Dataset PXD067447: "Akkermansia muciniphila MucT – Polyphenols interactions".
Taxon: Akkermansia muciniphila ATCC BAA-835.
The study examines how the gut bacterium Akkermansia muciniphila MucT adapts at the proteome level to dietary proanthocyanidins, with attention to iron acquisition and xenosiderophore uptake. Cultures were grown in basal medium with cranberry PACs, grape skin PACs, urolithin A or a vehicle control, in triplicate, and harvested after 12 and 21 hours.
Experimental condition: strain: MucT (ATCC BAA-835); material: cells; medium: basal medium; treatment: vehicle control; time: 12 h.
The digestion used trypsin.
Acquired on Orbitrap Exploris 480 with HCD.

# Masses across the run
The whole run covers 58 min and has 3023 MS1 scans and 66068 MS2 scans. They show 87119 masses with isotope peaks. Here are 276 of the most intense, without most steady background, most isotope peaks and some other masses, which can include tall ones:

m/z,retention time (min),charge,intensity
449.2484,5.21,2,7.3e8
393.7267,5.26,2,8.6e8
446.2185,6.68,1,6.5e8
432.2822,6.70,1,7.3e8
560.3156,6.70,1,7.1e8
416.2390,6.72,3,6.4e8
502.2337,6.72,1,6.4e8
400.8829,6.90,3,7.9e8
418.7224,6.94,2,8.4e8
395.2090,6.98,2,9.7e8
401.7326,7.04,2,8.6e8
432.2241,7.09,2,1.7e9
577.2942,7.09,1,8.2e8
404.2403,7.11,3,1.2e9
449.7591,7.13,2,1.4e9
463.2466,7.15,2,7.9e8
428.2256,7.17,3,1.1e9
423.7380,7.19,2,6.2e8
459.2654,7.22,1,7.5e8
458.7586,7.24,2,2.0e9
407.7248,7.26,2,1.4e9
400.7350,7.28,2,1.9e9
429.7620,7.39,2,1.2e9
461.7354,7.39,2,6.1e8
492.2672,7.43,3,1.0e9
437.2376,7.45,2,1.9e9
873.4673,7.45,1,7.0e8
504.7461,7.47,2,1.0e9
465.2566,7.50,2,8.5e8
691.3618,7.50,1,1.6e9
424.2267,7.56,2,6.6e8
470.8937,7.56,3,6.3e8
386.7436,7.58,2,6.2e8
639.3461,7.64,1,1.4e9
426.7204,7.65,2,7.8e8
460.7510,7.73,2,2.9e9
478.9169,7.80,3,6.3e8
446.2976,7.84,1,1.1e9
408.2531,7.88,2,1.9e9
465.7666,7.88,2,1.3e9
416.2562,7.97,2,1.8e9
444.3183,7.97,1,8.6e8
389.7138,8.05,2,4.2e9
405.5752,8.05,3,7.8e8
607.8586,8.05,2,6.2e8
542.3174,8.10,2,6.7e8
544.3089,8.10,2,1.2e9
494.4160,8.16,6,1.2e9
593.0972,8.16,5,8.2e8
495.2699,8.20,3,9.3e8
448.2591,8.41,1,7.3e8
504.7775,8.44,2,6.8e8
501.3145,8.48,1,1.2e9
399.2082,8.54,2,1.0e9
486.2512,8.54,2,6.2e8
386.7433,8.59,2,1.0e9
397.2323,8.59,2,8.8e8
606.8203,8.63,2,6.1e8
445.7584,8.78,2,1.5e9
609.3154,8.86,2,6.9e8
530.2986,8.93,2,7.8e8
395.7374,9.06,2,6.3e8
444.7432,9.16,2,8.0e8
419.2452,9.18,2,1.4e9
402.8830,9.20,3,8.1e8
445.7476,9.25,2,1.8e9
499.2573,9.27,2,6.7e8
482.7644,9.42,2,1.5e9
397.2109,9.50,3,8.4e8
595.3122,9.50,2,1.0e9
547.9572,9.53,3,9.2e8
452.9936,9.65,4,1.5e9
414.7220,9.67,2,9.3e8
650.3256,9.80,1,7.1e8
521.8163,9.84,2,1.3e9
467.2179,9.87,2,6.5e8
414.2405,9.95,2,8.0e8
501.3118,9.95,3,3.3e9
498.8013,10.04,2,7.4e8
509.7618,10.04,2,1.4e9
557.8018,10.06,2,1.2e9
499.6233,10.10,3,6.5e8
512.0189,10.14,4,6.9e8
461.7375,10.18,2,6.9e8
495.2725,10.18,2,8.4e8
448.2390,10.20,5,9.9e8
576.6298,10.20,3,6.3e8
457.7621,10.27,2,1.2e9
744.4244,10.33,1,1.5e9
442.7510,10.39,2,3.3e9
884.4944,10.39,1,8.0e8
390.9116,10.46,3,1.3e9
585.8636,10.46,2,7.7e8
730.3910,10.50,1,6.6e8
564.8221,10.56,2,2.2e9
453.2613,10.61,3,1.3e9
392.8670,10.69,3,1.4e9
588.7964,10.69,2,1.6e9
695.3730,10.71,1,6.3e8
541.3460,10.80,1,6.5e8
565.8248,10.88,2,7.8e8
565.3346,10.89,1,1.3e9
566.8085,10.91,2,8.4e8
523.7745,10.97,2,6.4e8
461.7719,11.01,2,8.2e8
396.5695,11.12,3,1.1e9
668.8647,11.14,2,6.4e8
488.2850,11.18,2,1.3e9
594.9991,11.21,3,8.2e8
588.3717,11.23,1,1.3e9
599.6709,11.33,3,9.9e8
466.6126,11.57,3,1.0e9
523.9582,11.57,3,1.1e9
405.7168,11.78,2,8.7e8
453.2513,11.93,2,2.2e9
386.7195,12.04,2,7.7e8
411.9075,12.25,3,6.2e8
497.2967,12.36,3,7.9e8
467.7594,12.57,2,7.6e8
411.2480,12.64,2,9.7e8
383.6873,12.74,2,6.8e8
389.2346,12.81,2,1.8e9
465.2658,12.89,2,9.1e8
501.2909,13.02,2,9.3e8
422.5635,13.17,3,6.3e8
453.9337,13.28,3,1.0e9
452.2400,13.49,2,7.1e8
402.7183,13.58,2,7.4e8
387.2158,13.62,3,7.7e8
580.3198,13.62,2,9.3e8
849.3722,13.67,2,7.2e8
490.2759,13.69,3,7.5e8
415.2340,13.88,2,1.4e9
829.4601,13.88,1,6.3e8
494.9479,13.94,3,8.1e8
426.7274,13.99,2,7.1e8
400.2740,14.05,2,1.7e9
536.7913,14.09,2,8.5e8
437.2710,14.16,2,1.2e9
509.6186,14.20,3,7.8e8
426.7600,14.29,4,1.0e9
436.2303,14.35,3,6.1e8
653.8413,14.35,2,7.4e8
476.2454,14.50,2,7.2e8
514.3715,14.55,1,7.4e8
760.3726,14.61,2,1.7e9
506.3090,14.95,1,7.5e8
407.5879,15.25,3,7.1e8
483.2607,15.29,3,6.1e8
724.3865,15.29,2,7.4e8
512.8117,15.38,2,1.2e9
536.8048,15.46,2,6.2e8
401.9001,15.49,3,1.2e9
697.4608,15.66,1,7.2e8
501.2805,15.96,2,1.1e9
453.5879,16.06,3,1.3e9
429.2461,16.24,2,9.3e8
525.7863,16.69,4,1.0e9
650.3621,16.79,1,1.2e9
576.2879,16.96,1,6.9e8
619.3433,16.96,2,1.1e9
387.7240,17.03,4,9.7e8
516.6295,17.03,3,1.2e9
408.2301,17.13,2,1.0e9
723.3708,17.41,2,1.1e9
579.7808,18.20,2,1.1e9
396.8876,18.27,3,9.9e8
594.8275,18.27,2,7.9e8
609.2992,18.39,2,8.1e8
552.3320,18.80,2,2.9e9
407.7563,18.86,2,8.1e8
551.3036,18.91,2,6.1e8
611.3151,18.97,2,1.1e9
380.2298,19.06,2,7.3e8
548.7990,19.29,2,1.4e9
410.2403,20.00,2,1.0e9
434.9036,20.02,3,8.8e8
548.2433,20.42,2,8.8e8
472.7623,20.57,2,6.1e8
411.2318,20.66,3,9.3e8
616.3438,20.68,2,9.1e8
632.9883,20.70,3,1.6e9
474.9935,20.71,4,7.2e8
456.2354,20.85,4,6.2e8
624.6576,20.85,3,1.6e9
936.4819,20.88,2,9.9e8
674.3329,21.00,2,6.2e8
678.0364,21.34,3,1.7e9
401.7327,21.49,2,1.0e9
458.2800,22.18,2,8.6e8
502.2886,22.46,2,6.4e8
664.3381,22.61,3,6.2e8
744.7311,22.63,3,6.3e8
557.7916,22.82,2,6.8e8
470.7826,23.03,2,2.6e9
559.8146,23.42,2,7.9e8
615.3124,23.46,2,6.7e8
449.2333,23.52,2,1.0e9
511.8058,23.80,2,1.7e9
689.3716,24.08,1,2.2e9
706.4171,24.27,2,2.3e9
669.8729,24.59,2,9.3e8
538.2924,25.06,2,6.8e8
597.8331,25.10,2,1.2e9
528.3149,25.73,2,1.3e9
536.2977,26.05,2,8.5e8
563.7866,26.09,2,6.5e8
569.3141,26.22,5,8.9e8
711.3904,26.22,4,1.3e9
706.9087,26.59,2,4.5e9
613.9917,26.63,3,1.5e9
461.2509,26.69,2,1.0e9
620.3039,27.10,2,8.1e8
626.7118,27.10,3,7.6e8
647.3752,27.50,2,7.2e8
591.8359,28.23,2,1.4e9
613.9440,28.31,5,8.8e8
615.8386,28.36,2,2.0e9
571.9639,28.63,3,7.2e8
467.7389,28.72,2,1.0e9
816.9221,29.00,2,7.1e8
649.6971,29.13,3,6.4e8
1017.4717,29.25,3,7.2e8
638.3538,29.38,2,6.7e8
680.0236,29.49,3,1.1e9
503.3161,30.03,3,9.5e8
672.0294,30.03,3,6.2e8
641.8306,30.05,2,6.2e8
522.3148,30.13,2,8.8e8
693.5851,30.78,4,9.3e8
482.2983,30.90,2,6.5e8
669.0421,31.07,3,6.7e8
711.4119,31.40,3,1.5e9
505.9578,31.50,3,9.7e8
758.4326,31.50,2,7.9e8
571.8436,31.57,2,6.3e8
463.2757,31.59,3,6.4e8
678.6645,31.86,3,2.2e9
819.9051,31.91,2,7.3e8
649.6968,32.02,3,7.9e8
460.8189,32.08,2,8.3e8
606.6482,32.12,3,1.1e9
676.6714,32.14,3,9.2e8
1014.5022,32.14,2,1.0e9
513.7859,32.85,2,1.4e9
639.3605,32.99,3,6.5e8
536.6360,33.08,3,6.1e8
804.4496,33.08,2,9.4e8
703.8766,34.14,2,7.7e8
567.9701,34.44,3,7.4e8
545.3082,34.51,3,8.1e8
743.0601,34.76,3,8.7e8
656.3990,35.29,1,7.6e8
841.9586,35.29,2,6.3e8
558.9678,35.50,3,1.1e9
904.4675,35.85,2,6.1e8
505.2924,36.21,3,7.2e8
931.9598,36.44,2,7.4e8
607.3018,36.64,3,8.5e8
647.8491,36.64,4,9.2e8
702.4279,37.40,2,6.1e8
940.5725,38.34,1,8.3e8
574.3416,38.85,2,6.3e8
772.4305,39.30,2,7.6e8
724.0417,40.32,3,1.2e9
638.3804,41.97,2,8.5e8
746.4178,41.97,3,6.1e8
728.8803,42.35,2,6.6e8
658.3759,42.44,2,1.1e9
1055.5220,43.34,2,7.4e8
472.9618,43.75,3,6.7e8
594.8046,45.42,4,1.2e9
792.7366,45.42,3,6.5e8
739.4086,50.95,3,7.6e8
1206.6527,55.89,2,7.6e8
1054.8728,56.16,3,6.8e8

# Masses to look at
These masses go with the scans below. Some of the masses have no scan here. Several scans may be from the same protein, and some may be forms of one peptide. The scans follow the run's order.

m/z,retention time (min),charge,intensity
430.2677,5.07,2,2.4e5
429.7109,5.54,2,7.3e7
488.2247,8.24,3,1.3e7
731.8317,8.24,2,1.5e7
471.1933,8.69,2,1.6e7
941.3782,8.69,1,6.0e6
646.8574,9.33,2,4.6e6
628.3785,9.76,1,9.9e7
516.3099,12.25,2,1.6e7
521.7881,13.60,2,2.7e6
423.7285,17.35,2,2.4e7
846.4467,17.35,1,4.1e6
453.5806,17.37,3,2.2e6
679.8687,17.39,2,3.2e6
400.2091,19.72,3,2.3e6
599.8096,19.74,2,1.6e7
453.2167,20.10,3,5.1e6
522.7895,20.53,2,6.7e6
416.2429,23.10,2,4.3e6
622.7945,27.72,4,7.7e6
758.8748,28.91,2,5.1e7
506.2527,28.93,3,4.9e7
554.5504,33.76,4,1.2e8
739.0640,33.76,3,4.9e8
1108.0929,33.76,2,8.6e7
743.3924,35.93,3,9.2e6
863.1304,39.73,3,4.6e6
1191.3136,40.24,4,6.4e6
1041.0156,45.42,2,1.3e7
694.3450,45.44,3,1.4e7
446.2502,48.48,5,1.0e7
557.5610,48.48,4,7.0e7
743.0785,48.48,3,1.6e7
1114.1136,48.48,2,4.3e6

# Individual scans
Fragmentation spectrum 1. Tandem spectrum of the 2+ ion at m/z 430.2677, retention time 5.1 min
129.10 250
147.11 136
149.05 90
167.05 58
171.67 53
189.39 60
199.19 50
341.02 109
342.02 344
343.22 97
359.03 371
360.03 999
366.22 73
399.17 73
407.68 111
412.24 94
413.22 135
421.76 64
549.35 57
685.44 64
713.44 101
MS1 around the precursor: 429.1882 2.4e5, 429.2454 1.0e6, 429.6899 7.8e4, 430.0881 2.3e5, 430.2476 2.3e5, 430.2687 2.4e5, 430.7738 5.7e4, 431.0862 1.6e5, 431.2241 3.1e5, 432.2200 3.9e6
Candidate sequences: no peptide assigned

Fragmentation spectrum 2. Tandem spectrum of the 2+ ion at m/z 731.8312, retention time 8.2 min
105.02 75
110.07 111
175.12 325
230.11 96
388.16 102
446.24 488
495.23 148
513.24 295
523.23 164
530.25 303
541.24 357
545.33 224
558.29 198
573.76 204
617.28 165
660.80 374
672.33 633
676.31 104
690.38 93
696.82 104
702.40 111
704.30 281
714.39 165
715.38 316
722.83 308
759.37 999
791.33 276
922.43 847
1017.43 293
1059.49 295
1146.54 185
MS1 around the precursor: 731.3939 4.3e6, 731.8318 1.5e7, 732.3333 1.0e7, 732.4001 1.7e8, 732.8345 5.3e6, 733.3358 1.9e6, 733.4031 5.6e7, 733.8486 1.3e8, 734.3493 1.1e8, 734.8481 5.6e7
Candidate sequences:
1. AASSSHYSPEPSSR, 0.99
From: Rhomboid family protein (Amuc_0787, B2UQ86)
Peak assignments:
m/z 759.37: y7
m/z 922.43: y8
m/z 672.33: y6
m/z 446.24: y4
m/z 660.80: y12++
m/z 541.24: b6
m/z 175.12: y1
m/z 722.83: prec-H2O++
m/z 530.25: y9++
m/z 1059.49: y9
m/z 513.24: a6
m/z 1017.43: b10
m/z 704.30: b7
m/z 791.33: b8
m/z 573.76: y10++
m/z 617.28: y11++
m/z 523.23: b6-H2O
m/z 110.07: imm(H)
m/z 676.31: a7
m/z 230.11: b3

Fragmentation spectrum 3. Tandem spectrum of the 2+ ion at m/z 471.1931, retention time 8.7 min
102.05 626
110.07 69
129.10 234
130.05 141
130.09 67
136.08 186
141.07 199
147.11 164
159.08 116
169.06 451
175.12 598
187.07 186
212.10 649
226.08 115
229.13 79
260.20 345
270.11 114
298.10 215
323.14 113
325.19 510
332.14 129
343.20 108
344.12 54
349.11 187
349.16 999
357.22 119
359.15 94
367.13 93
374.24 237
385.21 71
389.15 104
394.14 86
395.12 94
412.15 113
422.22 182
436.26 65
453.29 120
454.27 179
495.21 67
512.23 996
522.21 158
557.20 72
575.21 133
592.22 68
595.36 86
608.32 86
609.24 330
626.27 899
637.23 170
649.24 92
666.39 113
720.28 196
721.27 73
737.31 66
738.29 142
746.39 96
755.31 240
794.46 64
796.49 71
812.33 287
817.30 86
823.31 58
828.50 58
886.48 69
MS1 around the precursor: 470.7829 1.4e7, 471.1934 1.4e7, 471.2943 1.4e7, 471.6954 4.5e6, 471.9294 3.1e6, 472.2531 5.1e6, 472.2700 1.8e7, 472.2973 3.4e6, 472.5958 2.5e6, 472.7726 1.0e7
Candidate sequences:
1. EGENYC[Propionamide]R, 0.90
From: Tetratricopeptide TPR_2 repeat protein (Amuc_0544, B2UP12)
Peak assignments:
m/z 349.16: y2
m/z 512.23: y3
m/z 626.27: y4
m/z 102.05: a1
m/z 175.12: y1
m/z 169.06: b2-H2O
m/z 609.24: y4-NH3
m/z 812.33: y6
m/z 755.31: y5
m/z 298.10: b3-H2O
m/z 136.08: imm(Y)
m/z 187.07: b2
m/z 738.29: y5-NH3
m/z 575.21: b5-H2O
m/z 332.14: y2-NH3
m/z 159.08: a2
m/z 412.15: b4-H2O
m/z 495.21: y3-NH3
m/z 737.31: y5-H2O

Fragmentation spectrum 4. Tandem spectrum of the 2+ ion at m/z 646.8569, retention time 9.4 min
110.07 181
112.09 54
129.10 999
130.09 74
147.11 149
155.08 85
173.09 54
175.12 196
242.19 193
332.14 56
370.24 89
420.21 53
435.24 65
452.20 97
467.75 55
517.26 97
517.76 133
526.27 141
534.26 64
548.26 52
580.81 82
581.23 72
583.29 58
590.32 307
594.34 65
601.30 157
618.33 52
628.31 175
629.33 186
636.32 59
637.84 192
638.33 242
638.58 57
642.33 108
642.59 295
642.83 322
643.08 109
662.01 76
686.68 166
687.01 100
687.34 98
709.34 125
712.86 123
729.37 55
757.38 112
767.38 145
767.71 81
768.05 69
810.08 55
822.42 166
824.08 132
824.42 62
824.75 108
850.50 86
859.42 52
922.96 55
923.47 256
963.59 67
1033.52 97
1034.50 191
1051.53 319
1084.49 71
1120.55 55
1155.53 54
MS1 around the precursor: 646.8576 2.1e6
Candidate sequences:
1. LKQTLKEC[Propionamide]MK, 0.75
From: DNA polymerase III, delta subunit (Amuc_0811, B2UQA9), if the peptide is right
Peak assignments:
m/z 129.10: y1-H2O
m/z 1051.53: y8
m/z 590.32: y9++
m/z 923.47: y7
m/z 242.19: b2
m/z 1034.50: y8-NH3
m/z 822.42: y6
m/z 147.11: y1
m/z 526.27: y8++
m/z 517.76: y8-NH3++
m/z 709.34: y5
m/z 517.26: y8-H2O++
m/z 1033.52: y8-H2O
m/z 452.20: y3
m/z 370.24: b3
m/z 130.09: y1-NH3

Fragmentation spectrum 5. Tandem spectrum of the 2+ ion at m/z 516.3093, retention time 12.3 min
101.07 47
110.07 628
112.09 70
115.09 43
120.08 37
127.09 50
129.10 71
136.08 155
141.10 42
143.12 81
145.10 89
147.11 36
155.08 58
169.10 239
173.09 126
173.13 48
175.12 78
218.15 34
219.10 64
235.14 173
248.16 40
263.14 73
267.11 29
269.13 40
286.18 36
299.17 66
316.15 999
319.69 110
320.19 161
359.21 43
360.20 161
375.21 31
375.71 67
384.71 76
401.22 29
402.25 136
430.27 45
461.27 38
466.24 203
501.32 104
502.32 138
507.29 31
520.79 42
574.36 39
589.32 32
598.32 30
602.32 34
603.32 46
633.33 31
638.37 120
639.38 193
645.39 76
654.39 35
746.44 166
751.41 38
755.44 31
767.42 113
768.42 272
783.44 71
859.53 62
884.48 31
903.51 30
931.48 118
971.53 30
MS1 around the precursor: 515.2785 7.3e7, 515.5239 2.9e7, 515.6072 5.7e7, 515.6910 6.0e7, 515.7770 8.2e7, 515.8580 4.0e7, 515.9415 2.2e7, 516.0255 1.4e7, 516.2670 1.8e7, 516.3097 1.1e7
Candidate sequences:
1. TALTAIKEGK, 0.99
From: Tetratricopeptide TPR_2 repeat protein (Amuc_0544, B2UP12)
Peak assignments:
m/z 316.15: y3-NH3
m/z 746.44: y7
m/z 173.09: b2
m/z 145.10: a2
m/z 645.39: y6
m/z 129.10: y1-H2O
m/z 859.53: y8
m/z 155.08: b2-H2O
m/z 430.27: y8++
m/z 574.36: y5
m/z 461.27: y4
m/z 147.11: y1
m/z 286.18: b3
Looks chimeric with: VYEHVLNR (2+, m/z 515.28): y1 175.12, b2 263.14, y3 402.25, y4 501.32, y5 638.37, y6 767.42

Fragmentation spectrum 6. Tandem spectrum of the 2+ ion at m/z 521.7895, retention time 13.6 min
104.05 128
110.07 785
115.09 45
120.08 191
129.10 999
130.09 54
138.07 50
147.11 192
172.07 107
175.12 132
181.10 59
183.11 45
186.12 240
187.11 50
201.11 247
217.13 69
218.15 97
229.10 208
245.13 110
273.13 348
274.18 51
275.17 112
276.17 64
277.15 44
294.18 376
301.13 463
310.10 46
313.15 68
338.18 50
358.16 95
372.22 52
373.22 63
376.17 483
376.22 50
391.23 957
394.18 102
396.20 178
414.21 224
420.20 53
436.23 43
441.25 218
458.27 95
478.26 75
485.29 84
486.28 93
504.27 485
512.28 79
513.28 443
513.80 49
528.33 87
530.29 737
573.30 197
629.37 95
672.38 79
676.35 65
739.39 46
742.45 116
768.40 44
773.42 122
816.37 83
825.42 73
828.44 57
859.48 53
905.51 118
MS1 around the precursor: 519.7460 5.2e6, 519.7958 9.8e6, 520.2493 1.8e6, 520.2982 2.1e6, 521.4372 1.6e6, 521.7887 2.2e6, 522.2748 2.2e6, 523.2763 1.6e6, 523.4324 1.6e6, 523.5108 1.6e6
Candidate sequences:
1. HYLVPGTGKA, 0.99
From: Multidrug export protein MepA (Amuc_1813, B2UN20)
Peak assignments:
m/z 110.07: imm(H)
m/z 530.29: y6
m/z 301.13: b2
m/z 513.28: b4
m/z 273.13: a2
m/z 414.21: b3
m/z 441.25: int PGTGK
m/z 396.20: b3-H2O
m/z 905.51: y9
m/z 742.45: y8
m/z 275.17: y3
m/z 218.15: y2
m/z 629.37: y7
m/z 485.29: a4
m/z 512.28: y6-H2O
m/z 825.42: b8
m/z 313.15: int PGTG
m/z 376.22: y4
m/z 768.40: b7

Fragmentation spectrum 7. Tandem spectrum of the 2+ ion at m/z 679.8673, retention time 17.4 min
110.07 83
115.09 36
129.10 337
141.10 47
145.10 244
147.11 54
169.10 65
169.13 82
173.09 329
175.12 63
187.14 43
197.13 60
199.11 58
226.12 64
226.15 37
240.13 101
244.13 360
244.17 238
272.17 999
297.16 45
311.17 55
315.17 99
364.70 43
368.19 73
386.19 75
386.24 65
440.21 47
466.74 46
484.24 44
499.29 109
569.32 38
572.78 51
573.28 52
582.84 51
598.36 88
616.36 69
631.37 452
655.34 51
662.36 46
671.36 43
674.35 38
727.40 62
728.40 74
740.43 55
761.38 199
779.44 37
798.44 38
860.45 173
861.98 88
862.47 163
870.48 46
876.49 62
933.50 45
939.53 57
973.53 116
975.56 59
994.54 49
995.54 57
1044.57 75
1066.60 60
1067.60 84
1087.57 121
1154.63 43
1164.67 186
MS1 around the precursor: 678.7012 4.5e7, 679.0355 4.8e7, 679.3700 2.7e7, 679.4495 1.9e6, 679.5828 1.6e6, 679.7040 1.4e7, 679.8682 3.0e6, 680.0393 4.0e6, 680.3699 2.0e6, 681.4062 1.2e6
Candidate sequences:
1. ADKALVSSSLDPR, 0.99
From: DNA polymerase III, delta subunit (Amuc_0811, B2UQA9)
Peak assignments:
m/z 272.17: y2
m/z 761.38: y7
m/z 860.45: y8
m/z 1087.57: b11
m/z 973.53: y9
m/z 499.29: b5
m/z 315.17: b3
m/z 598.36: b6
m/z 1044.57: y10
m/z 368.19: b4-H2O
m/z 175.12: y1
m/z 297.16: b3-H2O
m/z 671.36: prec-NH3++
m/z 674.35: y6

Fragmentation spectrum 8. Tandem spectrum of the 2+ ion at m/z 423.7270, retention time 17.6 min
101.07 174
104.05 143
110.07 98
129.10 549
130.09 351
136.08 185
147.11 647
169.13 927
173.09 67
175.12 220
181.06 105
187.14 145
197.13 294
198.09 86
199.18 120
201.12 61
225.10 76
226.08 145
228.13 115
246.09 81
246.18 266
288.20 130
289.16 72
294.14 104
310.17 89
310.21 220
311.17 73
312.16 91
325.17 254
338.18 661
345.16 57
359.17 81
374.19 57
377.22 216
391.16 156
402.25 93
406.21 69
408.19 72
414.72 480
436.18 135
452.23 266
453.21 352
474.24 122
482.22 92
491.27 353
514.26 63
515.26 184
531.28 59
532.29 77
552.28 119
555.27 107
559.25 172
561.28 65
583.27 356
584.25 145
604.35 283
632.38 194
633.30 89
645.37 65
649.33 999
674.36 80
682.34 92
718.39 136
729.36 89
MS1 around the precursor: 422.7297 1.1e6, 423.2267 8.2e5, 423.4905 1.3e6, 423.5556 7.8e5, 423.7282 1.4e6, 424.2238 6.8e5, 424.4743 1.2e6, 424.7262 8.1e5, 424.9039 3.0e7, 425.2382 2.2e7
Candidate sequences:
1. QVMEALR, 0.90
From: DNA polymerase III, delta subunit (Amuc_0811, B2UQA9)
Peak assignments:
m/z 414.72: prec-H2O++
m/z 175.12: y1
m/z 101.07: a1
m/z 559.25: b5
m/z 104.05: imm(M)
m/z 718.39: y6
m/z 288.20: y2
m/z 228.13: b2
m/z 359.17: b3

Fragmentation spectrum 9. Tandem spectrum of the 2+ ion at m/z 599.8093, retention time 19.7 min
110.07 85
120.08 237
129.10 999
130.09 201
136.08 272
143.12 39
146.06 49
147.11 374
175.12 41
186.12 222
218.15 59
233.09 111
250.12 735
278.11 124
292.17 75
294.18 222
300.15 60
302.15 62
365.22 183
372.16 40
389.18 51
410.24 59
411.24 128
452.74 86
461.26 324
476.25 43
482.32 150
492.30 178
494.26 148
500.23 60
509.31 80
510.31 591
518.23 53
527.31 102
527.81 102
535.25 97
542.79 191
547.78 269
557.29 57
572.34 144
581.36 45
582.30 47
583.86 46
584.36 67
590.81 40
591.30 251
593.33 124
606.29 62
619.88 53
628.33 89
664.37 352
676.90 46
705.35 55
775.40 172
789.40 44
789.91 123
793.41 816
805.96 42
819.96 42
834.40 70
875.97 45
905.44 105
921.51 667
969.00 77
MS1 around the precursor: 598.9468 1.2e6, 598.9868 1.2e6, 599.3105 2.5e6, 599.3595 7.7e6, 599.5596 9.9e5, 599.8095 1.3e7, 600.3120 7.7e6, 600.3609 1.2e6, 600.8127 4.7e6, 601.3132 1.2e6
Candidate sequences:
1. NYKEAVEAFK, 0.99
From: Tetratricopeptide TPR_2 repeat protein (Amuc_0544, B2UP12)
Peak assignments:
m/z 129.10: y1-H2O
m/z 793.41: y7
m/z 250.12: a2
m/z 921.51: y8
m/z 147.11: y1
m/z 664.37: y6
m/z 461.26: y8++
m/z 136.08: imm(Y)
m/z 591.30: prec-NH3++
m/z 120.08: imm(F)
m/z 294.18: y2
m/z 130.09: y1-NH3
m/z 542.79: y9++
m/z 365.22: y3
m/z 775.40: y7-H2O
m/z 494.26: y4
m/z 593.33: y5
m/z 278.11: b2
m/z 905.44: b8
m/z 535.25: b4
m/z 452.74: y8-NH3++
m/z 292.17: int YK
m/z 834.40: b7
m/z 606.29: b5
m/z 300.15: int EAV
m/z 705.35: b6
m/z 518.23: b4-NH3
m/z 389.18: b3-NH3
m/z 476.25: y4-H2O
m/z 590.81: prec-H2O++

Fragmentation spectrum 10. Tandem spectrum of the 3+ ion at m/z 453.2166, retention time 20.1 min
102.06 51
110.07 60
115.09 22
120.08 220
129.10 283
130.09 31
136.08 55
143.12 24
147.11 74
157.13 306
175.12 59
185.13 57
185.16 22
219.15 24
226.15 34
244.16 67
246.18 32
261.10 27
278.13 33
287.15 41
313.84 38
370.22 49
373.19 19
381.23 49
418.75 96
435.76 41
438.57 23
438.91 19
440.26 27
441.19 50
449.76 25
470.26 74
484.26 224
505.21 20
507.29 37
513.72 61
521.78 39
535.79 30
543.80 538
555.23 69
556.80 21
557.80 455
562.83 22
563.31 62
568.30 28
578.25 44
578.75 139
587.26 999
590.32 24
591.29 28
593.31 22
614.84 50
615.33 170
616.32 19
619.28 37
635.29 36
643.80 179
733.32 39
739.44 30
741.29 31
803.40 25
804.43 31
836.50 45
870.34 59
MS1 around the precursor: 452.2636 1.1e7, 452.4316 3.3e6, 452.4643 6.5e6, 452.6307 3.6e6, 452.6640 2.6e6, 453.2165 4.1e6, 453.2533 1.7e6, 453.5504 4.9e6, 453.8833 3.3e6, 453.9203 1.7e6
Candidate sequences:
1. ALFREGENYCR, 0.99
From: Tetratricopeptide TPR_2 repeat protein (Amuc_0544, B2UP12)
Peak assignments:
m/z 587.26: y9++
m/z 157.13: a2
m/z 120.08: imm(F)
m/z 643.80: y10++
m/z 578.75: y9-NH3++
m/z 555.23: y4
m/z 513.72: y8++
m/z 175.12: y1
m/z 870.34: y7
m/z 185.13: b2
m/z 136.08: imm(Y)
m/z 102.06: imm(E)
m/z 441.19: y3
m/z 578.25: y9-H2O++
m/z 635.29: y10-NH3++
m/z 278.13: y2
m/z 741.29: y6
m/z 261.10: y2-NH3
m/z 803.40: b7
m/z 505.21: y8-NH3++

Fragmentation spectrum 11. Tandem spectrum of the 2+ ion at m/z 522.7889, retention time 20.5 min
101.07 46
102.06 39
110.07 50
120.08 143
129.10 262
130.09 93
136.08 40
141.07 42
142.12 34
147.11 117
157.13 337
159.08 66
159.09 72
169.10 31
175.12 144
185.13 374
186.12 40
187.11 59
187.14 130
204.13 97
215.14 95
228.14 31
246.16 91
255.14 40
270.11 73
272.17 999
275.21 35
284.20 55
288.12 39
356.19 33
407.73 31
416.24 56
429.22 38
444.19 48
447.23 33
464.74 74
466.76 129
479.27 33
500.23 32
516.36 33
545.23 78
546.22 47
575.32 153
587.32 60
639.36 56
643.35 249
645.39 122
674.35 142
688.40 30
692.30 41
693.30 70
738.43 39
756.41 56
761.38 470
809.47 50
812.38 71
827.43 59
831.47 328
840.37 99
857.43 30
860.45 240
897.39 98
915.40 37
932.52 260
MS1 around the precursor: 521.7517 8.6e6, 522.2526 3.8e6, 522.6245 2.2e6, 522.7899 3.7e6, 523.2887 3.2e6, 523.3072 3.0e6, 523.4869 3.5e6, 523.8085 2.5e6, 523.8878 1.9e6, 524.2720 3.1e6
Against scan 7, the neutral mass is about 314.16 Da lighter. Shared peaks include scan 7's y1, y2, y6, y7 and y8. Moved by the same mass: scan 7's b5 to 185.13 (b2 here), b6 to 284.20 (b3 here).
Candidate sequences:
1. ALVSSSLDPR, 0.99
From: DNA polymerase III, delta subunit (Amuc_0811, B2UQA9)
Peak assignments:
m/z 272.17: y2
m/z 761.38: y7
m/z 185.13: b2
m/z 157.13: a2
m/z 860.45: y8
m/z 175.12: y1
m/z 674.35: y6
m/z 587.32: y5
m/z 187.11: int VS
m/z 284.20: b3
m/z 255.14: y2-NH3
m/z 169.10: int VS-H2O

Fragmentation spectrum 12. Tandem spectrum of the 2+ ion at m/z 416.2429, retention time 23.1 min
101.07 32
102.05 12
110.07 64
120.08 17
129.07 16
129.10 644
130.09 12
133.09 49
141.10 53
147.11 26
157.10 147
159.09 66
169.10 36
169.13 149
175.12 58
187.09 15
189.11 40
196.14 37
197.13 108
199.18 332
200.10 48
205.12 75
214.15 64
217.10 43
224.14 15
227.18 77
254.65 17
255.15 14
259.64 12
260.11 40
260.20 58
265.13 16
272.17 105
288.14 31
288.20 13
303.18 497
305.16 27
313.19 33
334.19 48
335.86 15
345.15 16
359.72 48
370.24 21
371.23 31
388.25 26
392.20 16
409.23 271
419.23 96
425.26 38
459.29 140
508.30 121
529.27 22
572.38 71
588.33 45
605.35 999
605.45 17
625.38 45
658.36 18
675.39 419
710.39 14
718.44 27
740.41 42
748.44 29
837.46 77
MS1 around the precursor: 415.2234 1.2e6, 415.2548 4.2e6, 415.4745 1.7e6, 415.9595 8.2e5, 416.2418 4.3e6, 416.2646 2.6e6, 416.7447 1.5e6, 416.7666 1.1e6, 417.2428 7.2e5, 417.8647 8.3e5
Candidate sequences:
1. GVCLAQLK, 0.99
From: Tetratricopeptide TPR_2 repeat protein (Amuc_0544, B2UP12)
Peak assignments:
m/z 129.10: a2
m/z 675.39: y6
m/z 157.10: b2
m/z 459.29: y4
m/z 572.38: y5
m/z 260.20: y2
m/z 260.11: b3
m/z 313.19: int LAQ
m/z 101.07: imm(Q)
m/z 288.14: int CLA
m/z 371.23: y3-NH3
m/z 147.11: y1
m/z 388.25: y3
m/z 370.24: y3-H2O
m/z 658.36: y6-NH3
m/z 130.09: y1-NH3

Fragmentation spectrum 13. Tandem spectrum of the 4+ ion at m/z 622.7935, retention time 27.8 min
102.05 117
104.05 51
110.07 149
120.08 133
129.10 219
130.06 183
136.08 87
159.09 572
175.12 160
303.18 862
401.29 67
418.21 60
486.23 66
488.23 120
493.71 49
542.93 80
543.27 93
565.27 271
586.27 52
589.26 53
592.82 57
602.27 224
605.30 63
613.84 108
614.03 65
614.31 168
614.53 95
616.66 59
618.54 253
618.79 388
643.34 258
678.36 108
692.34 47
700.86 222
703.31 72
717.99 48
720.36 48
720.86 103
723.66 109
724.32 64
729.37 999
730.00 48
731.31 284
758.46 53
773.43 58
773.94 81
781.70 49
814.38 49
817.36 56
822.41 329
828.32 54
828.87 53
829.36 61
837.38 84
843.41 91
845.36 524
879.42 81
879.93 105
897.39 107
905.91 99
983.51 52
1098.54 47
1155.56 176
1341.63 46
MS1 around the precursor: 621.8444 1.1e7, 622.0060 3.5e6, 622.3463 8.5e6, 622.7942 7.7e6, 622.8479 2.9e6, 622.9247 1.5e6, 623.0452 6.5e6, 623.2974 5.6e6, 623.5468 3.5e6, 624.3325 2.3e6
Candidate sequences:
1. MRAENENWGDTVRNHLFDQR, 0.99
From: Rhomboid family protein (Amuc_0787, B2UQ86)
Peak assignments:
m/z 729.37: y12++
m/z 303.18: y2
m/z 159.09: imm(W)
m/z 845.36: b7
m/z 618.79: prec-NH3++++ M+1
m/z 822.41: y13++
m/z 731.31: b6
m/z 565.27: y4
m/z 643.34: y10++
m/z 618.54: prec-NH3++++
m/z 602.27: b5
m/z 700.86: y11++
m/z 175.12: y1
m/z 110.07: imm(H)
m/z 120.08: imm(F)
m/z 488.23: b4
m/z 102.05: imm(E)
m/z 678.36: y5
m/z 897.39: b15-NH3++
m/z 879.93: y14++ M+1
m/z 720.86: y12-NH3++
m/z 905.91: b15++
m/z 837.38: b14++
m/z 879.42: y14++
m/z 418.21: y3
m/z 592.82: y9++
m/z 828.32: b7-NH3
m/z 828.87: b14-NH3++
m/z 104.05: imm(M)
m/z 720.36: y12-H2O++
m/z 692.34: y11-NH3++

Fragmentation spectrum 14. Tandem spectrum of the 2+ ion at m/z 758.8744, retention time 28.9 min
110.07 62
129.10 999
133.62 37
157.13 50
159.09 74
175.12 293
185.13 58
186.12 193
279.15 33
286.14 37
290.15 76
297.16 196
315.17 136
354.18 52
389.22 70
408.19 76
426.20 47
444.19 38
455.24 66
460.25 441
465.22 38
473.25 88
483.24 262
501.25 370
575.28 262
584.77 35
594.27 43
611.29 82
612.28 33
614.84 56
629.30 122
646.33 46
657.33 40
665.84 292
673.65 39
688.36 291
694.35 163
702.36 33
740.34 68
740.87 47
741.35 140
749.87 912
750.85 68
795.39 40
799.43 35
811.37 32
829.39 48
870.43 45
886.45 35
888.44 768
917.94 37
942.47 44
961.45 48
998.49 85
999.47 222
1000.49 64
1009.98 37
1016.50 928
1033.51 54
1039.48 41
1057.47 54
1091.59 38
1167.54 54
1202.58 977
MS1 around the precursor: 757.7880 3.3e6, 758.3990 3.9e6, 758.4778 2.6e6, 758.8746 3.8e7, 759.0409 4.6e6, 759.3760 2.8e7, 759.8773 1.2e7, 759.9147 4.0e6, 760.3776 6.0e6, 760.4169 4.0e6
Candidate sequences:
1. EGKWQEALDAVDR, 0.99
From: Tetratricopeptide TPR_2 repeat protein (Amuc_0544, B2UP12)
Peak assignments:
m/z 1202.58: y10
m/z 1016.50: y9
m/z 749.87: prec-H2O++
m/z 888.44: y8
m/z 460.25: y4
m/z 501.25: b4
m/z 175.12: y1
m/z 665.84: y11++
m/z 688.36: y6
m/z 575.28: y5
m/z 483.24: b4-H2O
m/z 999.47: y9-NH3
m/z 297.16: b3-H2O
m/z 186.12: int GK
m/z 694.35: y12++
m/z 315.17: b3
m/z 629.30: b5
m/z 473.25: a4
m/z 998.49: y9-H2O
m/z 611.29: b5-H2O
m/z 290.15: y2
m/z 159.09: imm(W)
m/z 389.22: y3
m/z 740.34: b6-H2O
m/z 185.13: int AL
m/z 157.13: int AL-CO
m/z 829.39: b7
m/z 870.43: y8-H2O
m/z 942.47: b8
m/z 1039.48: b9-H2O
m/z 657.33: y11-NH3++
m/z 286.14: int DAV
m/z 612.28: b5-NH3
m/z 811.37: b7-H2O

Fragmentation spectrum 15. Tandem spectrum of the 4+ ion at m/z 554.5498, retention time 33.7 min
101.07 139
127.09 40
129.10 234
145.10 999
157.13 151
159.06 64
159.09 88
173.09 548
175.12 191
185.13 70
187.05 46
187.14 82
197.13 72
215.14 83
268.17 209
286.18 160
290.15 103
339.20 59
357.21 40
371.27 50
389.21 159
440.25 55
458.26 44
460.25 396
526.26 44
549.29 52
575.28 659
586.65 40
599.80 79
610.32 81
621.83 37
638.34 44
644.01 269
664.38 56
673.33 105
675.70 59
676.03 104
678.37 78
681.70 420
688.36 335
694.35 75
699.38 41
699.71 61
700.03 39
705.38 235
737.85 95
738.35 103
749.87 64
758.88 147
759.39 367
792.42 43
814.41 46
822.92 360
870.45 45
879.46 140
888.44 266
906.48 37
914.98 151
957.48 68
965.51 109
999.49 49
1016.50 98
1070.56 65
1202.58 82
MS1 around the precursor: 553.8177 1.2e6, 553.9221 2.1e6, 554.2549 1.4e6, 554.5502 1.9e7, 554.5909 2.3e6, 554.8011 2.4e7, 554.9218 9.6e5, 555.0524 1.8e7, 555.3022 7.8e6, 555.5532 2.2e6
Relative to scan 14, the neutral mass is about 698.44 Da heavier. The peaks in common include scan 14's y3, y4, y5, y6, y8, y9, y10 and y12++.
Candidate sequences:
1. TALTAIKEGKWQEALDAVDR, 0.99
From: Tetratricopeptide TPR_2 repeat protein (Amuc_0544, B2UP12)
Peak assignments:
m/z 145.10: a2
m/z 575.28: y5
m/z 173.09: b2
m/z 681.70: y18+++
m/z 460.25: y4
m/z 759.39: y7
m/z 822.92: y14++
m/z 688.36: y6
m/z 644.01: y17+++
m/z 888.44: y8
m/z 705.38: y19+++
m/z 268.17: b3-H2O
m/z 175.12: y1
m/z 286.18: b3
m/z 389.21: y3
m/z 914.98: y16++
m/z 157.13: int AL-CO
m/z 758.88: y13++
m/z 879.46: y15++
m/z 101.07: imm(Q)
m/z 965.51: y17++
m/z 290.15: y2
m/z 1016.50: y9
m/z 159.09: imm(W)
m/z 215.14: int LT
m/z 1202.58: y10
m/z 187.14: int LT-CO
m/z 610.32: y16+++
m/z 694.35: y12++
m/z 197.13: int LT-H2O
m/z 185.13: int AL
m/z 749.87: y13-H2O++
m/z 664.38: b12++
m/z 440.25: b5-H2O
m/z 814.41: y14-NH3++
m/z 870.45: y15-H2O++
m/z 458.26: b5
m/z 586.65: y15+++
m/z 357.21: int ALTA

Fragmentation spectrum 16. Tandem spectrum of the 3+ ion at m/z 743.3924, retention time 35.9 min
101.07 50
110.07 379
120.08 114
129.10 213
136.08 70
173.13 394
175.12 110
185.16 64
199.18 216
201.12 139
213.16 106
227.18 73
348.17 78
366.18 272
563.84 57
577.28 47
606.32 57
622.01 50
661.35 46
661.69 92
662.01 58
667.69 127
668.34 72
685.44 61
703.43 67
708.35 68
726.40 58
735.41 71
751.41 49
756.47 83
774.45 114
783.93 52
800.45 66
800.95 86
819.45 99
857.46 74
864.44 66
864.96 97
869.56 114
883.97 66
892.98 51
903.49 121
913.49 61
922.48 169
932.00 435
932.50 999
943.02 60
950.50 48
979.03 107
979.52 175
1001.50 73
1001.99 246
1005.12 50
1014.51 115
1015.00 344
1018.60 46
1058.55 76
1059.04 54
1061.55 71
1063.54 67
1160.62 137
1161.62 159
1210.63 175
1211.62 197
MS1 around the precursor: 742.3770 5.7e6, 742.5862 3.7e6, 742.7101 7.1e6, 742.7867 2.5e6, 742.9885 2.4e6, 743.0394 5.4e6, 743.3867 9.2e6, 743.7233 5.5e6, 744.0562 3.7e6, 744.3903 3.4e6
Candidate sequences:
1. LLCDAFNLKPTNFKEFTAR, 0.90
From: DNA polymerase III, delta subunit (Amuc_0811, B2UQA9)
Peak assignments:
m/z 199.18: a2
m/z 1211.62: y10 M+1
m/z 1210.63: y10
m/z 120.08: imm(F)
m/z 175.12: y1
m/z 227.18: b2
m/z 1001.50: y17++
m/z 883.97: y15-NH3++
m/z 726.40: y12++
m/z 751.41: y6
m/z 661.35: y11-NH3++

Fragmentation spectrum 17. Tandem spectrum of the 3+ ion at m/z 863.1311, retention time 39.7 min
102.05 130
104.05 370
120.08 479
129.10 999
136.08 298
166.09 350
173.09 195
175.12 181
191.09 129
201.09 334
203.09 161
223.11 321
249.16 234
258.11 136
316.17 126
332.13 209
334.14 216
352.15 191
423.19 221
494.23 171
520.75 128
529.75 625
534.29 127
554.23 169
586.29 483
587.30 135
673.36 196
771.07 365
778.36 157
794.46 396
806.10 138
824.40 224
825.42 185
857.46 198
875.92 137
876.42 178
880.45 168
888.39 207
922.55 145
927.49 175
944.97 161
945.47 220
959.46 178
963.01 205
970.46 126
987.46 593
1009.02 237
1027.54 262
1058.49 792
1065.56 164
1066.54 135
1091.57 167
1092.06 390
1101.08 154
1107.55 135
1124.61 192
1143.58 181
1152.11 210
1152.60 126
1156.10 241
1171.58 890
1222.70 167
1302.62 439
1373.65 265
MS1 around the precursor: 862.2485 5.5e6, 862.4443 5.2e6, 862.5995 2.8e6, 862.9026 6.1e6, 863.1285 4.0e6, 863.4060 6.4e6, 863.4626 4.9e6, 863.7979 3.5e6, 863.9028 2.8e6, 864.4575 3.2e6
Against scan 15, this peptide measures about 372.20 Da heavier. Shared peaks include that scan's b2 and y1. Shifted by that mass, divided by the ion's charge: that scan's y12++ to 880.45 (y15++ here), y13++ to 944.97 (y16++ here), y14++ to 1009.02 (y17++ here), y15++ to 1065.56 (y18++ here), y16++ to 1101.08 (y19++ here).
Candidate sequences:
1. TALTAIKEGKWQEALDAVDRCIR, 0.90
From: Tetratricopeptide TPR_2 repeat protein (Amuc_0544, B2UP12)
Peak assignments:
m/z 1092.06: y19-H2O++
m/z 1009.02: y17++
m/z 945.47: y16++ M+1
m/z 857.46: prec-NH3+++
m/z 173.09: b2
m/z 175.12: y1
m/z 880.45: y15++
m/z 1065.56: y18++
m/z 944.97: y16++
m/z 1101.08: y19++
m/z 102.05: imm(E)

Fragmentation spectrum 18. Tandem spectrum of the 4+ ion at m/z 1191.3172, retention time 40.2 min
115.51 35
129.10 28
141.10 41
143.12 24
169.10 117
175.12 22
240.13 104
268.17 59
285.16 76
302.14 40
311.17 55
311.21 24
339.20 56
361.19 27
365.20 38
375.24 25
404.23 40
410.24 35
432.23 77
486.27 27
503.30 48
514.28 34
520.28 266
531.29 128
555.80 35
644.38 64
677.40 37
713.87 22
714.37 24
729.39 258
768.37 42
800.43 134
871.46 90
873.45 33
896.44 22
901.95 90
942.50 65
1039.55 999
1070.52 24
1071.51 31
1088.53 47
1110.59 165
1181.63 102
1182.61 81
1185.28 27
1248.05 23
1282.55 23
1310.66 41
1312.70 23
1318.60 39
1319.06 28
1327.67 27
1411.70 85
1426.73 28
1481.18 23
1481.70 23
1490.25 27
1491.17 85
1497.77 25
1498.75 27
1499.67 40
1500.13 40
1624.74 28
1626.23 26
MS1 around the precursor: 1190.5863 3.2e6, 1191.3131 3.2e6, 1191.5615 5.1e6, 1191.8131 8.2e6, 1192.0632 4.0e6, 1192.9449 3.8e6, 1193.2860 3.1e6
Candidate sequences: no confident match

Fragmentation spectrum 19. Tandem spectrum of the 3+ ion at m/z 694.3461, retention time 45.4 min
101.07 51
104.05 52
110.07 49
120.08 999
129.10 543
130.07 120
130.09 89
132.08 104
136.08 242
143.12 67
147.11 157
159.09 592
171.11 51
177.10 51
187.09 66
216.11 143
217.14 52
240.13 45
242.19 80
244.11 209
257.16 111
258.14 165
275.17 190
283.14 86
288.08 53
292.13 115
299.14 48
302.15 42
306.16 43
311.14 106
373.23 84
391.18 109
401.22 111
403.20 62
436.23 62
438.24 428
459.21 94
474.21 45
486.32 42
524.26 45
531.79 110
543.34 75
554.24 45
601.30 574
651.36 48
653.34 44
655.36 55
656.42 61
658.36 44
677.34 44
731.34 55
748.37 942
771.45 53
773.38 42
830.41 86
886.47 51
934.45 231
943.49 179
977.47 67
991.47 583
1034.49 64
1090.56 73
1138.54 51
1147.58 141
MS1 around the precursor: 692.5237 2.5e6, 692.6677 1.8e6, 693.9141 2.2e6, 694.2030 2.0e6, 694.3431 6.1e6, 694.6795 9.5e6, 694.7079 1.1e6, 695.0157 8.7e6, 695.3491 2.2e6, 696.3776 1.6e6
Candidate sequences:
1. IKMLGLDDGFGWFYYQK, 0.99
From: Tetratricopeptide TPR_2 repeat protein (Amuc_0544, B2UP12)
Peak assignments:
m/z 120.08: imm(F)
m/z 748.37: y5
m/z 159.09: imm(W)
m/z 991.47: y7
m/z 601.30: y4
m/z 129.10: y1-H2O
m/z 438.24: y3
m/z 136.08: imm(Y)
m/z 934.45: y6
m/z 244.11: int GW
m/z 275.17: y2
m/z 943.49: b9
m/z 258.14: y2-NH3
m/z 147.11: y1
m/z 216.11: int GW-CO
m/z 1147.58: b11
m/z 292.13: int YQ
m/z 257.16: y2-H2O
m/z 391.18: int FGW
m/z 311.14: int FY
m/z 459.21: y6-NH3++
m/z 130.09: y1-NH3
m/z 283.14: int FY-CO
m/z 373.23: b3
m/z 242.19: b2
m/z 543.34: b5
m/z 1090.56: b10
m/z 143.12: int LG-CO
m/z 656.42: b6
m/z 731.34: y5-NH3
m/z 288.08: int DDG
m/z 104.05: imm(M)
m/z 171.11: int LG
m/z 101.07: imm(Q)
m/z 1138.54: y8
m/z 886.47: b8
m/z 302.15: int MLG
m/z 486.32: b4

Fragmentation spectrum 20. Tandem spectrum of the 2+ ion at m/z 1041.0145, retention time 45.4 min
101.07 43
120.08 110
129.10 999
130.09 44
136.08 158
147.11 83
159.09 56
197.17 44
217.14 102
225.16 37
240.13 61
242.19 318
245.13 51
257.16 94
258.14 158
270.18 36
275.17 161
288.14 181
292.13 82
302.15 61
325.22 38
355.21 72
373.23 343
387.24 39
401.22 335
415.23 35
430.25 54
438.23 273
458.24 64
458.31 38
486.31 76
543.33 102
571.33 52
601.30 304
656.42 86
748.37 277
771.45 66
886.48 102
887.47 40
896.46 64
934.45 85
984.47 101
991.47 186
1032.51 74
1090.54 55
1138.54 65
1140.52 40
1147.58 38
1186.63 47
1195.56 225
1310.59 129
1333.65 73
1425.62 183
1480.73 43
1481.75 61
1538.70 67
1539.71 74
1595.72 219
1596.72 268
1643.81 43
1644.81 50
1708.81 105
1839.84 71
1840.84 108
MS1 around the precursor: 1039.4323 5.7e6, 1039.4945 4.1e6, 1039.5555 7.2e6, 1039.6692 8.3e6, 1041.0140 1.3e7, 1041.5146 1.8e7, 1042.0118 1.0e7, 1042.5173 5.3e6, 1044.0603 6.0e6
Same neutral mass as scan 19, in a different charge state and at about the same time. Shared peaks include scan 19's y1, y2, y3, y4, y5, y6, y7 and y8.
Candidate sequences:
1. IKMLGLDDGFGWFYYQK, 0.99
From: Tetratricopeptide TPR_2 repeat protein (Amuc_0544, B2UP12)
Peak assignments:
m/z 129.10: y1-H2O
m/z 373.23: b3
m/z 242.19: b2
m/z 601.30: y4
m/z 748.37: y5
m/z 438.23: y3
m/z 1596.72: y13 M+1
m/z 1195.56: y9
m/z 1595.72: y13
m/z 991.47: y7
m/z 1425.62: y11
m/z 275.17: y2
m/z 258.14: y2-NH3
m/z 136.08: imm(Y)
m/z 1310.59: y10
m/z 120.08: imm(F)
m/z 1840.84: y15 M+1
m/z 1708.81: y14
m/z 543.33: b5
m/z 886.48: b8
m/z 217.14: int ML-CO
m/z 984.47: y16++
m/z 257.16: y2-H2O
m/z 656.42: b6
m/z 934.45: y6
m/z 147.11: y1
m/z 292.13: int YQ
m/z 486.31: b4
m/z 1032.51: prec-NH3++
m/z 1539.71: y12 M+1
m/z 1333.65: b12
m/z 355.21: b3-H2O
m/z 1839.84: y15
m/z 1538.70: y12
m/z 771.45: b7
m/z 1138.54: y8
m/z 302.15: int MLG
m/z 159.09: imm(W)
m/z 1090.54: b10
m/z 245.13: int ML
m/z 1644.81: b14 M+1
m/z 130.09: y1-NH3
m/z 101.07: imm(Q)
m/z 1480.73: b13
m/z 1643.81: b14
m/z 1147.58: b11
m/z 458.31: a4
m/z 225.16: b2-NH3

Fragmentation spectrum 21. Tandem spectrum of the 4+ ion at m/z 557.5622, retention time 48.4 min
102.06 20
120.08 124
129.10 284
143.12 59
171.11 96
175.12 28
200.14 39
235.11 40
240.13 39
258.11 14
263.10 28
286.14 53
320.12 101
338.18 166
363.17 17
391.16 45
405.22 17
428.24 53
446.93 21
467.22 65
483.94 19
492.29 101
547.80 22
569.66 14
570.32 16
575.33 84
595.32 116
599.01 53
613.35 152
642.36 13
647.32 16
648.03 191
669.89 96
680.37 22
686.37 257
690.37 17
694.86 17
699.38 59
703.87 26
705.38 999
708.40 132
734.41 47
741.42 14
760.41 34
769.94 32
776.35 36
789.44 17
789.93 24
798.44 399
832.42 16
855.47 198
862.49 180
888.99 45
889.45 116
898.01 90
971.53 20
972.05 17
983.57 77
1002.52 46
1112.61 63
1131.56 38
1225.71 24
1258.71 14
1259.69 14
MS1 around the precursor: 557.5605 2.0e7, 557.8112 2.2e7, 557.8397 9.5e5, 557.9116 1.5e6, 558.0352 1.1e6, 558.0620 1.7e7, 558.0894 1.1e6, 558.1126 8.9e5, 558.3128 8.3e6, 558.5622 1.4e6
Candidate sequences:
1. LGDFAKGAELLEKFLKEYR, 0.99
From: Tetratricopeptide TPR_2 repeat protein (Amuc_0544, B2UP12)
Peak assignments:
m/z 705.38: y18+++
m/z 798.44: y13++
m/z 686.37: y17+++
m/z 855.47: y6
m/z 648.03: y16+++
m/z 862.49: y14++
m/z 338.18: y2
m/z 613.35: y9++
m/z 708.40: y5
m/z 120.08: imm(F)
m/z 595.32: y4
m/z 492.29: y7++
m/z 320.12: int GDF
m/z 669.89: y10++
m/z 171.11: b2
m/z 898.01: y15++
m/z 575.33: y14+++
m/z 983.57: y7
m/z 467.22: y3
m/z 1112.61: y8
m/z 143.12: a2
m/z 428.24: y6++
m/z 599.01: y15+++
m/z 286.14: b3
m/z 734.41: y11++
m/z 1002.52: b10
m/z 391.16: int GDFA
m/z 235.11: int DF-CO
m/z 200.14: int AK
m/z 769.94: y12++
m/z 263.10: int DF
m/z 175.12: y1
m/z 789.93: y13-NH3++
m/z 1225.71: y9
m/z 547.80: y8-H2O++
m/z 446.93: y10+++
m/z 102.06: imm(E)
m/z 971.53: y16++
m/z 405.22: int EKF
m/z 789.44: y13-H2O++
m/z 258.11: int GAE

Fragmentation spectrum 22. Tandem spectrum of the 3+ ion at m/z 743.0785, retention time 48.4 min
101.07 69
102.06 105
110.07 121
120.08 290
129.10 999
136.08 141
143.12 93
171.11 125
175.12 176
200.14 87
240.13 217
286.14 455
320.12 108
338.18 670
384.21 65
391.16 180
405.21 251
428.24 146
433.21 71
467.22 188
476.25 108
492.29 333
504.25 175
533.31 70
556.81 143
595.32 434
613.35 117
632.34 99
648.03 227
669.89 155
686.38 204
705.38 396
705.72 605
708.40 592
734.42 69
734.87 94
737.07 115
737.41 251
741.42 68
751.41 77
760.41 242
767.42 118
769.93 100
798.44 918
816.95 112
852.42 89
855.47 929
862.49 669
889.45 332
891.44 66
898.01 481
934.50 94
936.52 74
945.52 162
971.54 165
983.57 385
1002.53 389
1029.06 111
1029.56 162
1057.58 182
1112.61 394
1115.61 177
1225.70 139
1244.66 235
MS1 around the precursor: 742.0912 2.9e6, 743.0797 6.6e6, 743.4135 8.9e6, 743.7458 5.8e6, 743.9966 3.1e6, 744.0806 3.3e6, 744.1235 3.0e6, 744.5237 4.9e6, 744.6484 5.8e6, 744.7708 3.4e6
Same neutral mass as scan 21, at another charge and at about the same time. Recurring here: scan 21's y12++, y13++, y14++, y15++, y16++, y16+++, y17+++ and y18+++.
Candidate sequences:
1. LGDFAKGAELLEKFLKEYR, 0.99
From: Tetratricopeptide TPR_2 repeat protein (Amuc_0544, B2UP12)
Peak assignments:
m/z 855.47: y6
m/z 798.44: y13++
m/z 338.18: y2
m/z 862.49: y14++
m/z 705.72: y18+++ M+1
m/z 708.40: y5
m/z 898.01: y15++
m/z 286.14: b3
m/z 595.32: y4
m/z 705.38: y18+++
m/z 1112.61: y8
m/z 1002.53: b10
m/z 983.57: y7
m/z 492.29: y7++
m/z 889.45: b9
m/z 120.08: imm(F)
m/z 405.21: a4
m/z 737.41: prec-NH3+++
m/z 1244.66: b12
m/z 648.03: y16+++
m/z 686.38: y17+++
m/z 467.22: y3
m/z 1057.58: y18++
m/z 391.16: int GDFA
m/z 1115.61: b11
m/z 175.12: y1
m/z 504.25: b5
m/z 971.54: y16++
m/z 945.52: b17++
m/z 1029.56: y17++ M+1
m/z 669.89: y10++
m/z 428.24: y6++
m/z 556.81: y8++
m/z 136.08: imm(Y)
m/z 1225.70: y9
m/z 171.11: b2
m/z 613.35: y9++
m/z 737.07: prec-H2O+++
m/z 816.95: b15++
m/z 1029.06: y17++
m/z 476.25: a5
m/z 320.12: int GDF
m/z 102.06: imm(E)
m/z 769.93: y12++
m/z 632.34: b6
m/z 143.12: a2
m/z 200.14: int AK
m/z 751.41: b14-H2O++
m/z 936.52: b17-H2O++
m/z 433.21: b4
m/z 734.42: y11++

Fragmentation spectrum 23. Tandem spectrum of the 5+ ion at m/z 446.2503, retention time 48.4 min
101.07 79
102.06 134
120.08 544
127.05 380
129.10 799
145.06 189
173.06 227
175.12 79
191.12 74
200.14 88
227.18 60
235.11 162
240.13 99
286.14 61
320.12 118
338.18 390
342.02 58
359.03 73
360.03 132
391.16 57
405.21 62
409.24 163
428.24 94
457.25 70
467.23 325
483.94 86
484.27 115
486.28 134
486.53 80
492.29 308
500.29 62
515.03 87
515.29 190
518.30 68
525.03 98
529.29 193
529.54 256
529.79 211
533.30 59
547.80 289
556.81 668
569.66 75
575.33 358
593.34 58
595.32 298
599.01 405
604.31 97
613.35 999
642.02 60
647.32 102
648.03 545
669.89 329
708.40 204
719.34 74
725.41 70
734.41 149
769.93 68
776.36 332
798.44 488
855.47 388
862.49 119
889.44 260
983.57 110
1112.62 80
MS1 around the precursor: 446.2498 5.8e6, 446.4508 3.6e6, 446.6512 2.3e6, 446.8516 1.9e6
Same neutral mass as scan 22, at another charge and at about the same time. Recurring here: that scan's y8++, y9++, y10++, y11++, y12++, y13++, y14++ and y16+++.
Candidate sequences:
1. LGDFAKGAELLEKFLKEYR, 0.99
From: Tetratricopeptide TPR_2 repeat protein (Amuc_0544, B2UP12)
Peak assignments:
m/z 613.35: y9++
m/z 556.81: y8++
m/z 648.03: y16+++
m/z 120.08: imm(F)
m/z 798.44: y13++
m/z 599.01: y15+++
m/z 338.18: y2
m/z 855.47: y6
m/z 575.33: y14+++
m/z 669.89: y10++
m/z 467.23: y3
m/z 492.29: y7++
m/z 595.32: y4
m/z 547.80: y8-H2O++
m/z 889.44: b9
m/z 173.06: int GD
m/z 708.40: y5
m/z 145.06: int GD-CO
m/z 409.24: y9+++
m/z 734.41: y11++
m/z 102.06: imm(E)
m/z 862.49: y14++
m/z 320.12: int GDF
m/z 983.57: y7
m/z 428.24: y6++
m/z 200.14: int AK
m/z 1112.62: y8
m/z 175.12: y1
m/z 725.41: y11-H2O++
m/z 769.93: y12++
m/z 518.30: int LEKF
m/z 405.21: int EKF
m/z 286.14: b3
m/z 227.18: int LL
m/z 391.16: int GDFA

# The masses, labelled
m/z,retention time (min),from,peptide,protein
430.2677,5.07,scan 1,no label,-
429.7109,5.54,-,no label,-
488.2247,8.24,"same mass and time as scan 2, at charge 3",AASSSHYSPEPSSR,Rhomboid family protein (B2UQ86)
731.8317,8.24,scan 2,AASSSHYSPEPSSR,Rhomboid family protein (B2UQ86)
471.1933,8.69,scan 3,EGENYC[Propionamide]R,Tetratricopeptide TPR_2 repeat protein (B2UP12)
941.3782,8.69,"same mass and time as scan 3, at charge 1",EGENYC[Propionamide]R,Tetratricopeptide TPR_2 repeat protein (B2UP12)
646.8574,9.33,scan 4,LKQTLKEC[Propionamide]MK (uncertain),"DNA polymerase III, delta subunit (B2UQA9), if the peptide is right"
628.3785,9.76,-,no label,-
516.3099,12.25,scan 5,TALTAIKEGK,Tetratricopeptide TPR_2 repeat protein (B2UP12)
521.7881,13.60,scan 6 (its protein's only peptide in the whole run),HYLVPGTGKA,Multidrug export protein MepA (B2UN20) (rests on one peptide)
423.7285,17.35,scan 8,QVMEALR,"DNA polymerase III, delta subunit (B2UQA9)"
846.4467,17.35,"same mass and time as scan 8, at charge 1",QVMEALR,"DNA polymerase III, delta subunit (B2UQA9)"
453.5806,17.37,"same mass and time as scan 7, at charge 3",ADKALVSSSLDPR,"DNA polymerase III, delta subunit (B2UQA9)"
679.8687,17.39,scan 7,ADKALVSSSLDPR,"DNA polymerase III, delta subunit (B2UQA9)"
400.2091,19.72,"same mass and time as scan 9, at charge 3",NYKEAVEAFK,Tetratricopeptide TPR_2 repeat protein (B2UP12)
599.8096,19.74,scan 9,NYKEAVEAFK,Tetratricopeptide TPR_2 repeat protein (B2UP12)
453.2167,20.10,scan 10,ALFREGENYCR,Tetratricopeptide TPR_2 repeat protein (B2UP12)
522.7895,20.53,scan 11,ALVSSSLDPR,"DNA polymerase III, delta subunit (B2UQA9)"
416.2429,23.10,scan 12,GVCLAQLK,Tetratricopeptide TPR_2 repeat protein (B2UP12)
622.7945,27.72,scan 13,MRAENENWGDTVRNHLFDQR,Rhomboid family protein (B2UQ86)
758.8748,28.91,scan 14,EGKWQEALDAVDR,Tetratricopeptide TPR_2 repeat protein (B2UP12)
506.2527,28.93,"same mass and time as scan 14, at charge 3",EGKWQEALDAVDR,Tetratricopeptide TPR_2 repeat protein (B2UP12)
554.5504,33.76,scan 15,TALTAIKEGKWQEALDAVDR,Tetratricopeptide TPR_2 repeat protein (B2UP12)
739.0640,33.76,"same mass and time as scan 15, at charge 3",TALTAIKEGKWQEALDAVDR,Tetratricopeptide TPR_2 repeat protein (B2UP12)
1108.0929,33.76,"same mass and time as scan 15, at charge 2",TALTAIKEGKWQEALDAVDR,Tetratricopeptide TPR_2 repeat protein (B2UP12)
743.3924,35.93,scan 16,LLCDAFNLKPTNFKEFTAR,"DNA polymerase III, delta subunit (B2UQA9)"
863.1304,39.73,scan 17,TALTAIKEGKWQEALDAVDRCIR,Tetratricopeptide TPR_2 repeat protein (B2UP12)
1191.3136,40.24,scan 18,no label,-
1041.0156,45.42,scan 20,IKMLGLDDGFGWFYYQK,Tetratricopeptide TPR_2 repeat protein (B2UP12)
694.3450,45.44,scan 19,IKMLGLDDGFGWFYYQK,Tetratricopeptide TPR_2 repeat protein (B2UP12)
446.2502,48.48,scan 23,LGDFAKGAELLEKFLKEYR,Tetratricopeptide TPR_2 repeat protein (B2UP12)
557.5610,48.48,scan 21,LGDFAKGAELLEKFLKEYR,Tetratricopeptide TPR_2 repeat protein (B2UP12)
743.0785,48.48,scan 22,LGDFAKGAELLEKFLKEYR,Tetratricopeptide TPR_2 repeat protein (B2UP12)
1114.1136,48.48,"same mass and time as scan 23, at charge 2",LGDFAKGAELLEKFLKEYR,Tetratricopeptide TPR_2 repeat protein (B2UP12)

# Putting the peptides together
- Scans 2 and 13: 2 peptides of Rhomboid family protein (Amuc_0787, B2UQ86). These scans cover residues 1-20 and 237-250 of its 291 residues.
- Scans 3, 5, 9, 10, 12, 14, 15, 17, 19, 20, 21, 22 and 23: 10 peptides of Tetratricopeptide TPR_2 repeat protein (Amuc_0544, B2UP12). These scans cover residues 38-60, 66-100 and 117-146 of its 1077 residues.
- Scans 7, 8, 11 and 16: 4 peptides of DNA polymerase III, delta subunit (Amuc_0811, B2UQA9). These scans cover residues 80-86, 295-313 and 363-375 of its 387 residues. Scan 4 may belong here too.